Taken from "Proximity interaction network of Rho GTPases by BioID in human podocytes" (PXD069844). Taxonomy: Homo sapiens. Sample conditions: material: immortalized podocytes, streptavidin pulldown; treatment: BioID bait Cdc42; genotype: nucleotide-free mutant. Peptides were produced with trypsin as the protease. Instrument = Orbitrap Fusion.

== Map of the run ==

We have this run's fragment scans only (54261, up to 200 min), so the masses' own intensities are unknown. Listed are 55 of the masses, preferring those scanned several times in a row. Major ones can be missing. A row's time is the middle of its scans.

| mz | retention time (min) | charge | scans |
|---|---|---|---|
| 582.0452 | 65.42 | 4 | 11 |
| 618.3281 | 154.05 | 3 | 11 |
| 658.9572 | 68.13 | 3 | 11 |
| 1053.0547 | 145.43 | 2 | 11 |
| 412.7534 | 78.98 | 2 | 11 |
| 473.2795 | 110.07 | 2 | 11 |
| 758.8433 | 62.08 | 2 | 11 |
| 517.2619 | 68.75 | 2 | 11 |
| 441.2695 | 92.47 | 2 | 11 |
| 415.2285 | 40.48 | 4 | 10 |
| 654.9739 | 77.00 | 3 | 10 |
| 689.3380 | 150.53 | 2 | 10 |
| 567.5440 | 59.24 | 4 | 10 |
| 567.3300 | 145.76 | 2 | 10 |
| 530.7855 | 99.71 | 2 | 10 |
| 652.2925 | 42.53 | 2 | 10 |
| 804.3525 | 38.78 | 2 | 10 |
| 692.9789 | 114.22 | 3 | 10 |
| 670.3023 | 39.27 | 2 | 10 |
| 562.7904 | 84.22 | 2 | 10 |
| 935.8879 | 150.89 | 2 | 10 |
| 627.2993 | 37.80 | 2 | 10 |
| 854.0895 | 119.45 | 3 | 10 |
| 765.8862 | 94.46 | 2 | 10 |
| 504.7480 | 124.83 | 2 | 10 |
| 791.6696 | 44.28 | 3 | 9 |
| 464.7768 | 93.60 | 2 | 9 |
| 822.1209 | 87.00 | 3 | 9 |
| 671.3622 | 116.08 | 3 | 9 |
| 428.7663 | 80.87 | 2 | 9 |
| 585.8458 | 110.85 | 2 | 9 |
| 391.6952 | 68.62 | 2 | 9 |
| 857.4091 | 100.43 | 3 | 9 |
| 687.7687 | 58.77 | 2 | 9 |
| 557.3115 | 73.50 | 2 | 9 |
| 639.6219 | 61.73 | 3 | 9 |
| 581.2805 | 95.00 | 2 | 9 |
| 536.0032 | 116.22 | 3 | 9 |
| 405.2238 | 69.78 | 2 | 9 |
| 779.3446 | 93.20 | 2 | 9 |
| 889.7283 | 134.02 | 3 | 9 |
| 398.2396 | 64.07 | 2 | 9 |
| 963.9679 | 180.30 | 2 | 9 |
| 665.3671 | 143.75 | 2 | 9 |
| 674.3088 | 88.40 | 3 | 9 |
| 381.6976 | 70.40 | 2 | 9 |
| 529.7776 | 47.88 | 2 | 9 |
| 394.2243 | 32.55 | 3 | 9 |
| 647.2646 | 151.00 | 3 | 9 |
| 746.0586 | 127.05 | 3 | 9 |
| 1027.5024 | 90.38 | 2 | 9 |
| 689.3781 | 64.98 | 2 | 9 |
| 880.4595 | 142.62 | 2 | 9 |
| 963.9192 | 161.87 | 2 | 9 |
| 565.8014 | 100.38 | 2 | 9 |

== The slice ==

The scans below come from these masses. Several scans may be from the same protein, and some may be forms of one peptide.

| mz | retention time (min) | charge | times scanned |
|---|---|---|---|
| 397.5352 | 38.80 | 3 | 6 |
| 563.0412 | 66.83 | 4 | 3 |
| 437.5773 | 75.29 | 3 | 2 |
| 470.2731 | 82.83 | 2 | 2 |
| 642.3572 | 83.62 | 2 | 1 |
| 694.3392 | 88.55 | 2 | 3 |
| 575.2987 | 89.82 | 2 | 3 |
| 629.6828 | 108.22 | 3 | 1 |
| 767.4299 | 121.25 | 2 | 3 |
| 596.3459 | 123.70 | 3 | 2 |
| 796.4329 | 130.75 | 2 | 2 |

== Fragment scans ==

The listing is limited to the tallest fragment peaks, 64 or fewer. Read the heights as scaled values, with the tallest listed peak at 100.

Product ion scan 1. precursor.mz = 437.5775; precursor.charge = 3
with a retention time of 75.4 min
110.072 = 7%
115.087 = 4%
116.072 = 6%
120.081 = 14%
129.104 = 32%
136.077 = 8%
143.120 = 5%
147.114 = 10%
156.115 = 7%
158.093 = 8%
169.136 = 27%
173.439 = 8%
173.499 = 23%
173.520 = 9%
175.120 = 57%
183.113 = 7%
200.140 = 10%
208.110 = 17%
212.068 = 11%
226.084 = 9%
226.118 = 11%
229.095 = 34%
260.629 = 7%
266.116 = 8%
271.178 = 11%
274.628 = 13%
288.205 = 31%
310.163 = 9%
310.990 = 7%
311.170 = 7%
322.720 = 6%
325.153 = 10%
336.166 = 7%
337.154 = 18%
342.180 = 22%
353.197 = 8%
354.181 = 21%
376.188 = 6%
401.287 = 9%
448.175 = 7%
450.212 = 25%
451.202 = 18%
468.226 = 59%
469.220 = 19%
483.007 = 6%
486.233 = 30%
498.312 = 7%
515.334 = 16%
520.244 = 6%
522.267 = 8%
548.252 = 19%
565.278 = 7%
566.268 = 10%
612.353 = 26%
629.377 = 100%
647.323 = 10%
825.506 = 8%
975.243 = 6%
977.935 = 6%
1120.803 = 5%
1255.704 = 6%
Candidate sequences: {"ENKNPVNNLIR": "confident"}
What each peak is:
- y5, 629.377
- b4-H2O, 468.226
- y1, 175.120
- NN internal, 229.095
- y2, 288.205
- b4, 486.233
- y5-NH3, 612.353
- NNL internal, 342.180
- b3-H2O, 354.181
- y4, 515.334
- y2-NH3, 271.178
- y3, 401.287
- b2-H2O, 226.084
- y1-NH3, 158.093
- y7, 825.506
- y4-NH3, 498.312
- b5-H2O, 565.278

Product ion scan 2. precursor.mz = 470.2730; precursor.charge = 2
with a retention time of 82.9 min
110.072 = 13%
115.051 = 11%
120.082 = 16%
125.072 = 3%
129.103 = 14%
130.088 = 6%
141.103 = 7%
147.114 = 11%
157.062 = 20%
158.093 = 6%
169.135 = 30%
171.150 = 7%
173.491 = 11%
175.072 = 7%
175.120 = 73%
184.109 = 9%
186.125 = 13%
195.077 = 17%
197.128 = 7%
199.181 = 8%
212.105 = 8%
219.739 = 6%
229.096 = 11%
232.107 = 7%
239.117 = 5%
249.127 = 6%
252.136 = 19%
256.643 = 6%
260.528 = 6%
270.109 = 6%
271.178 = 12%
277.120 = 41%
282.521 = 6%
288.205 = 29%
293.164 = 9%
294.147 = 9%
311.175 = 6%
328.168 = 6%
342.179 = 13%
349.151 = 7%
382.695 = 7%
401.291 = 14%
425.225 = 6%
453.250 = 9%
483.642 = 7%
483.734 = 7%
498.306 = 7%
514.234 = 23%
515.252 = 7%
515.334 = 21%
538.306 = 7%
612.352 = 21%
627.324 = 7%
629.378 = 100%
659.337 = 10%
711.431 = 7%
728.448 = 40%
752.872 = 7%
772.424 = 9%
Compared with scan 1, the neutral mass is about 371.18 Da lighter. Shared peaks include that scan's y1, y2, y3, y4 and y5.
Candidate sequences: {"NPVNNLIR": "confident"}
What each peak is:
- y5, 629.378
- y1, 175.120
- y6, 728.448
- PV-CO internal, 169.135
- y2, 288.205
- y4, 515.334
- y5-NH3, 612.352
- b2-NH3, 195.077
- y3, 401.291
- NNL internal, 342.179
- y2-NH3, 271.178
- NN internal, 229.096
- b3-H2O, 293.164
- a2, 184.109
- b3-NH3, 294.147
- b2, 212.105
- PVNNL internal, 538.306
- y4-NH3, 498.306
- PV internal, 197.128
- b3, 311.175
- y1-NH3, 158.093

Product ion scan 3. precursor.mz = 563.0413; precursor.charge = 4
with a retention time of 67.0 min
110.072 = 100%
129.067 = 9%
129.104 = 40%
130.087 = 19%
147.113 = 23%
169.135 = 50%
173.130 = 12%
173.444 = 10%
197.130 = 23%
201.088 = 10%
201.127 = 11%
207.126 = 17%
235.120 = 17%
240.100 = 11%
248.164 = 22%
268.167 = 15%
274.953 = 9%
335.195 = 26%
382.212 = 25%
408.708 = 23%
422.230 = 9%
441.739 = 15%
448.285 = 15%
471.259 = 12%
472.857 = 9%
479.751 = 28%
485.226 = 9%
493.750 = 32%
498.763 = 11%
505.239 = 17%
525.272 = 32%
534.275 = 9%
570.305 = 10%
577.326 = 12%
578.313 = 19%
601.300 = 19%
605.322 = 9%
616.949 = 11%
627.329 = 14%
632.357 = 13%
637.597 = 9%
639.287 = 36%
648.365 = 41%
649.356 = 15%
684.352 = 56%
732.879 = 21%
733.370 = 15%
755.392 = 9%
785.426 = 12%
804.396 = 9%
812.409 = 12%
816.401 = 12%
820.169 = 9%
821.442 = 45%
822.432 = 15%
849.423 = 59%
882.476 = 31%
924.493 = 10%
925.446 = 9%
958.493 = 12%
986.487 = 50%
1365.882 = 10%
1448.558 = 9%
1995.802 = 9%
Candidate sequences: {"EQD[Dehydrated]QRPLHPVANPHAEISTK": "tentative", "E[Dehydrated]QDQRPLHPVANPHAEISTK": "doubtful"}
These differ only in where the modification sits.
What each peak is (first sequence):
- immonium H, 110.072
- b7, 849.423
- b12^2, 684.352
- b8, 986.487
- PV-CO internal, 169.135
- y6, 648.365
- y1-H2O, 129.104
- b5, 639.287
- b8^2, 493.750
- y10-H2O^2, 525.272
- y8, 882.476
- y3, 335.195
- PVAN internal, 382.212
- y1, 147.113
- PV internal, 197.130
- y2, 248.164
- b13^2, 732.879
- y1-NH3, 130.087
- b16^3, 601.300
- HP-CO internal, 207.126
- HP internal, 235.120
- y4, 448.285
- y8^2, 441.739
- PVA internal, 268.167
- b11^2, 627.329
- y17^3, 632.357
- IS-CO internal, 173.130
- a8, 958.493
- y5, 577.326
- y7, 785.426
- y9^2, 498.763
- b2-H2O, 240.100
- IS internal, 201.127
- AE internal, 201.088
- b8-NH3^2, 485.226
- y10^2, 534.275

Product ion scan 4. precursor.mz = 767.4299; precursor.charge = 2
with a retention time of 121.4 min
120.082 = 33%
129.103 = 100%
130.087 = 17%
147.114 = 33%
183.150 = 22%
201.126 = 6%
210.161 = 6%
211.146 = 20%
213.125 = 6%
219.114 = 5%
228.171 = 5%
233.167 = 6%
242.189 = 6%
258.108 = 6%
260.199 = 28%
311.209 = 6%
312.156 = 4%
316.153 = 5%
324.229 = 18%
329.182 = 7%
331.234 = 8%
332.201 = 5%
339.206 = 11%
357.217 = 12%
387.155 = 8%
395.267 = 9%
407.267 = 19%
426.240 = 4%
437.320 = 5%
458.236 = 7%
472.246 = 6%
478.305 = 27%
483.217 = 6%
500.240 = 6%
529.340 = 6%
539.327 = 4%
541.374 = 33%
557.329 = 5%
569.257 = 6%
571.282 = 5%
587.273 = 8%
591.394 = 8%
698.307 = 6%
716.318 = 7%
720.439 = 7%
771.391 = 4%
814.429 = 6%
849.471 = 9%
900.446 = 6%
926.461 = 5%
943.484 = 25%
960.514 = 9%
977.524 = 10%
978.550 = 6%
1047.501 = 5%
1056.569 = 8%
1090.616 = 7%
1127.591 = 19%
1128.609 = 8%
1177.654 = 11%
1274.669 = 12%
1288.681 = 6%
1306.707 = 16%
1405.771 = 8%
Candidate sequences: {"KVESLQEEIAFLK": "confident"}
What each peak is:
- y1-H2O, 129.103
- immonium F, 120.082
- y1, 147.114
- y2, 260.199
- y4, 478.305
- b8, 943.484
- b2-NH3, 211.146
- y3, 407.267
- b10, 1127.591
- y1-NH3, 130.087
- y11, 1306.707
- b11, 1274.669
- b3, 357.217
- y10, 1177.654
- b3-H2O, 339.206
- y8, 977.524
- y8-NH3, 960.514
- y7, 849.471
- y12, 1405.771
- QEE internal, 387.155
- b9, 1056.569
- y5, 591.394
- y6, 720.439
- SLQ internal, 329.182
- y9, 1090.616
- SL internal, 201.126
- a5, 529.340
- LQEE internal, 500.240
- y11-H2O, 1288.681
- b2-H2O, 210.161
- b8^2, 472.246
- y2-H2O, 242.189
- QE internal, 258.108
- b7, 814.429
- b8-NH3, 926.461
- b5, 557.329
- b2, 228.171
- IAF internal, 332.201
- AF internal, 219.114
- VES internal, 316.153
- b4-H2O, 426.240
- b5-H2O, 539.327

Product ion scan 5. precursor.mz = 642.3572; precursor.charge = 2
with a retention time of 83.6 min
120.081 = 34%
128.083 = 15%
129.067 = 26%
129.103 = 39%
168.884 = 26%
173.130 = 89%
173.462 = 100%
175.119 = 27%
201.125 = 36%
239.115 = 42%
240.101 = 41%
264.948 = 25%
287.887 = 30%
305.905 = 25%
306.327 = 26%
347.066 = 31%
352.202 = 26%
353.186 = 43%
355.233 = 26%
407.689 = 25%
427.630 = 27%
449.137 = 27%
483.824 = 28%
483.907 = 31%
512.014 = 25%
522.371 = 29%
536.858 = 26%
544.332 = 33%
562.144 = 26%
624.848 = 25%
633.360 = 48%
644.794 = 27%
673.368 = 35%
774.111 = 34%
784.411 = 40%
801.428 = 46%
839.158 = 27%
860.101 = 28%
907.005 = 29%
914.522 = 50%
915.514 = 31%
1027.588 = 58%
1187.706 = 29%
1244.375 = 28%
Candidate sequences: {"QQLLQEQQLR": "confident"}
What each peak is:
- y8, 1027.588
- y7, 914.522
- prec-H2O^2, 633.360
- y6, 801.428
- b3-NH3, 353.186
- b2-H2O, 239.115
- b2-NH3, 240.101
- y6-NH3, 784.411
- y5, 673.368
- y4, 544.332
- y1, 175.119
- b3-H2O, 352.202

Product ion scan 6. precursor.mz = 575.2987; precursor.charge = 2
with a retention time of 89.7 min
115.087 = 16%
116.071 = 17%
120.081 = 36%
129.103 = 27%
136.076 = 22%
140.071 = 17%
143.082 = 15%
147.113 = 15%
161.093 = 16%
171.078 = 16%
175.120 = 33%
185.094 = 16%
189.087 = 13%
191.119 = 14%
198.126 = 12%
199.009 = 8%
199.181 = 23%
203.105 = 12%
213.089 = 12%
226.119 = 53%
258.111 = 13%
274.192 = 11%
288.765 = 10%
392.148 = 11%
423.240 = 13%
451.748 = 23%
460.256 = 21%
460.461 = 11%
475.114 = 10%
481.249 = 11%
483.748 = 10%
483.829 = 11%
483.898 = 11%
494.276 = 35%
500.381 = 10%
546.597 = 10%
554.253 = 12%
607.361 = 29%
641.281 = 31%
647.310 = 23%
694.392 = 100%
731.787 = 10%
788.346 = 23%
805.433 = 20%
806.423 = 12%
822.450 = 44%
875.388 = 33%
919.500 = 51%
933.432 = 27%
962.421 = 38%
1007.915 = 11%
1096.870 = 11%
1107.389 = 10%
Candidate sequences: {"ETPQSLAFTR": "confident"}
What each peak is:
- y6, 694.392
- y8, 919.500
- y7, 822.450
- immonium F, 120.081
- y4, 494.276
- y1, 175.120
- y5, 607.361
- y8-NH3^2, 451.748
- y8^2, 460.256
- y7-NH3, 805.433
- y3, 423.240
- b2-H2O, 213.089
- a2, 203.105

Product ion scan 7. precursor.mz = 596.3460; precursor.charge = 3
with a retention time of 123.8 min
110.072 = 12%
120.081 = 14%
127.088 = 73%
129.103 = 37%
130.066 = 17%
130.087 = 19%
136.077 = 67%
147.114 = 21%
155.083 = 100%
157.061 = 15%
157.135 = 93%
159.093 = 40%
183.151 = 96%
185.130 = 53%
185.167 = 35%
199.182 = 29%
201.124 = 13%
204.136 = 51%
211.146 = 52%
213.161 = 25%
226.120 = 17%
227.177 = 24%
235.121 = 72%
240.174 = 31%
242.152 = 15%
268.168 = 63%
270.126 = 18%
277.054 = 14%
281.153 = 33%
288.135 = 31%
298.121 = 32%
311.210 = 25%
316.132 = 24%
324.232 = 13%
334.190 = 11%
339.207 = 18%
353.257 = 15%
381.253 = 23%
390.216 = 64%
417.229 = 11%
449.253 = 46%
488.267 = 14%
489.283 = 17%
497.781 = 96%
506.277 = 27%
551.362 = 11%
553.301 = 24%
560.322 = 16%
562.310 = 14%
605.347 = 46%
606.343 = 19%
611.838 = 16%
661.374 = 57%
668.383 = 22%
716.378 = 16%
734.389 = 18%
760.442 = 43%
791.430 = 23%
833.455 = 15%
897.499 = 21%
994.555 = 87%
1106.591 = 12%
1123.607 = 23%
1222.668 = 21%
Candidate sequences: {"LAGPIIVEPHVTAVWGK": "confident"}
What each peak is:
- GP internal, 155.083
- y9^2, 497.781
- PI-CO internal, 183.151
- a2, 157.135
- y9, 994.555
- GP-CO internal, 127.088
- PH internal, 235.121
- y3, 390.216
- GPI internal, 268.168
- y6, 661.374
- b2, 185.130
- PI internal, 211.146
- y2, 204.136
- y8^2, 449.253
- PHVTAV internal, 605.347
- y7, 760.442
- immonium W, 159.093
- y1-H2O, 129.103
- IV-CO internal, 185.167
- II-CO internal, 199.182
- PHVTA internal, 506.277
- IV internal, 213.161
- a4, 311.210
- II internal, 227.177
- y10-H2O^2, 553.301
- y10, 1123.607
- GPII internal, 381.253
- y12^2, 668.383
- y1, 147.114
- y8, 897.499
- y11, 1222.668
- y1-NH3, 130.087
- b4, 339.207
- y4, 489.283
- AGP internal, 226.120
- y11^2, 611.838
- y5, 560.322
- b3, 242.152
- y10^2, 562.310
- VT internal, 201.124
- PII internal, 324.232
- immonium H, 110.072
- PHV internal, 334.190

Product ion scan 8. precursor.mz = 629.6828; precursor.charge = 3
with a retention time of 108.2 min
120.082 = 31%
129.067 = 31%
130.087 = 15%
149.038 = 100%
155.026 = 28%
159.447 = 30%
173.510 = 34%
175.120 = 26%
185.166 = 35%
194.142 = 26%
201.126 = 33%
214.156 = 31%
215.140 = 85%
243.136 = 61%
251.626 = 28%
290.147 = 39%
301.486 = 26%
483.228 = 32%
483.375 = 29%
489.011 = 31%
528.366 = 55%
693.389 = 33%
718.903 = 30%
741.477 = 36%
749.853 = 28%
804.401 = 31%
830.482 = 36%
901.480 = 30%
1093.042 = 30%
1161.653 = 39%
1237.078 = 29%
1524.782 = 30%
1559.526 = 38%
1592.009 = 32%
Candidate sequences: {"ELLEQISAFDNVPRKK": "fairly confident"}
What each peak is:
- a2, 215.140
- b2, 243.136
- y4, 528.366
- y10, 1161.653
- y6, 741.477
- y12-NH3^2, 693.389
- immonium F, 120.082
- y1-NH3, 130.087

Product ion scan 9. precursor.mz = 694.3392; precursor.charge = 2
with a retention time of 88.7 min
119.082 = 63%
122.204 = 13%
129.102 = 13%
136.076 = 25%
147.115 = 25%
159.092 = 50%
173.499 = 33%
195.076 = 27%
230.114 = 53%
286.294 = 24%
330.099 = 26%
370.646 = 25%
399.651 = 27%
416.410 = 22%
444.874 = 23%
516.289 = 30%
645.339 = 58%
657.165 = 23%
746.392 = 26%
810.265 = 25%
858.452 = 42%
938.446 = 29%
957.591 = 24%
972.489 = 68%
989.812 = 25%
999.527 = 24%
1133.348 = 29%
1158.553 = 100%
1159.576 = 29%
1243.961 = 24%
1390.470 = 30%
Candidate sequences: {"TQWNNVENLNR": "confident"}
What each peak is:
- y9, 1158.553
- y8, 972.489
- y5, 645.339
- b2, 230.114
- immonium W, 159.092
- y7, 858.452
- y4, 516.289

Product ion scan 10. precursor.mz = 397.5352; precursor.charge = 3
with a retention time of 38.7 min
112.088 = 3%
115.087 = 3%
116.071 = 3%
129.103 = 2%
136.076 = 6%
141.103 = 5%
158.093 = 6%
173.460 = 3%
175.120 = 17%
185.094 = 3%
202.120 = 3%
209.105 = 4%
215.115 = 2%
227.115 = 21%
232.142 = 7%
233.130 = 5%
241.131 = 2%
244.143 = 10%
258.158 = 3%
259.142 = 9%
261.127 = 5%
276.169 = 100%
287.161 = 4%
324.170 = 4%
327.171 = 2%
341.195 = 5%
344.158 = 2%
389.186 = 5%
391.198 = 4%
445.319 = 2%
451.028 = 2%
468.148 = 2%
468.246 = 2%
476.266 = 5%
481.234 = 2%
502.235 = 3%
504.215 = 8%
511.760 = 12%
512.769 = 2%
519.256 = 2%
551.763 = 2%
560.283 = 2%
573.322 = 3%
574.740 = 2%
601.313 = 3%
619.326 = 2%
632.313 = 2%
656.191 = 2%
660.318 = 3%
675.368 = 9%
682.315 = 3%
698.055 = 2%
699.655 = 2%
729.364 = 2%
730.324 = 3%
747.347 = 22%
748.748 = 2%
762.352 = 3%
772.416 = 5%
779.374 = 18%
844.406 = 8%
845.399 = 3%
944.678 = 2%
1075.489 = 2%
Candidate sequences: {"APSRPYQDTR": "confident"}
What each peak is:
- y2, 276.169
- y6, 779.374
- y1, 175.120
- y8^2, 511.760
- SR internal, 244.143
- y2-NH3, 259.142
- PYQD internal, 504.215
- y1-NH3, 158.093
- immonium Y, 136.076
- PSR internal, 341.195
- a2, 141.103
- PYQ internal, 389.186
- PY internal, 261.127
- PY-CO internal, 233.130
- y3, 391.198
- y6-NH3, 762.352
- y2-H2O, 258.158
- y5, 682.315
- PSRPY internal, 601.313
- PS internal, 185.094
- immonium R-NH3, 112.088
- y4-NH3, 502.235
- y4, 519.256
- y9-NH3^2, 551.763
- y7^2, 468.246
- y9^2, 560.283

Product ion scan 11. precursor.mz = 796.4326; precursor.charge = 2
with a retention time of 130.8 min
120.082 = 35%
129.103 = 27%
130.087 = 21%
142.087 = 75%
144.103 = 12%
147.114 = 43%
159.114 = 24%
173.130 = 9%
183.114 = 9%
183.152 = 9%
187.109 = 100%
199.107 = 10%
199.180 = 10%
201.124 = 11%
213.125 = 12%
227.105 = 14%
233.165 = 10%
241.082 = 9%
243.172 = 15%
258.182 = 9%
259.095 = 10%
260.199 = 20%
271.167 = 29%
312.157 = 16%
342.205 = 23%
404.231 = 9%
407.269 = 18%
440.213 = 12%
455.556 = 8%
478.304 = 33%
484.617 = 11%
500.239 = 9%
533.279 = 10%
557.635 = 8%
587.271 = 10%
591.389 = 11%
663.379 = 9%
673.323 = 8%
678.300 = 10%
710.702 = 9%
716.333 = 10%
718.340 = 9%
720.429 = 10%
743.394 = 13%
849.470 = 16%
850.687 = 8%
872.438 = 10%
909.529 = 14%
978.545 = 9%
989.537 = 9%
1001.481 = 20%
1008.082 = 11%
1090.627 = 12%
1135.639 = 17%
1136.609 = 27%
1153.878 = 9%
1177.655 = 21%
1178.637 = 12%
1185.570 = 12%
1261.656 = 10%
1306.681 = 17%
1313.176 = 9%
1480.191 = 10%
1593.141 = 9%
Compared with scan 4, the neutral mass is about 58.01 Da heavier. The peaks in common include scan 4's y3, y4, y5, y6, y7, y9, y10 and y11. Moved by the same mass: that scan's b7 to 872.438, b8 to 1001.481.
Candidate sequences: {"K[Carboxymethyl]VESLQEEIAFLK": "leaning"}
What each peak is:
- y1, 147.114
- immonium F, 120.082
- y4, 478.304
- y1-H2O, 129.103
- a1, 159.114
- y1-NH3, 130.087
- y10, 1177.655
- b8, 1001.481
- y2, 260.199
- y3, 407.269
- y11, 1306.681
- y7, 849.470
- y2-NH3, 243.172
- b6, 743.394
- y9, 1090.627
- y5, 591.389
- y6, 720.429
- b7, 872.438
- LQEE internal, 500.239
- a2, 258.182

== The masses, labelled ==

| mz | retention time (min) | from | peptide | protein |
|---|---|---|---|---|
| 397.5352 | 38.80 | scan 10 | APSRPYQDTR | TJP2 |
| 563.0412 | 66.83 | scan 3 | EQD[Dehydrated]QRPLHPVANPHAEISTK (site uncertain) | LYAR |
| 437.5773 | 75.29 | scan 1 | ENKNPVNNLIR | NECTIN3 |
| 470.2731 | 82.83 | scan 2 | NPVNNLIR | NECTIN3 |
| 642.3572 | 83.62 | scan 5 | QQLLQEQQLR | MAP4K4 |
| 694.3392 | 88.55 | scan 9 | TQWNNVENLNR | NECTIN3 |
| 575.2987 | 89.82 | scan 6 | ETPQSLAFTR | TJP2 |
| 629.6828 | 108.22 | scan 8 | ELLEQISAFDNVPRKK | LYAR |
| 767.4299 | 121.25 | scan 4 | KVESLQEEIAFLK | VIM |
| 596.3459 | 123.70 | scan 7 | LAGPIIVEPHVTAVWGK | NECTIN3 |
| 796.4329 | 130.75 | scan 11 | K[Carboxymethyl]VESLQEEIAFLK (uncertain) | VIM, if the peptide is right |

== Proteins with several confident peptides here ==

- Scans 1, 2, 7 and 9: 4 peptides of Nectin-3 (NECTIN3, Q9NQS3). These scans cover residues 56-72, 473-483 and 493-503 of its 549 residues.
- Scans 3 and 8: 2 peptides of Cell growth-regulating nucleolar protein (LYAR, Q9NX58). These scans cover residues 96-111 and 149-168 of its 379 residues.
- Scans 6 and 10: 2 peptides of Tight junction protein 2 (TJP2, Q9UDY2). These scans cover residues 618-627 and 1145-1154 of its 1190 residues.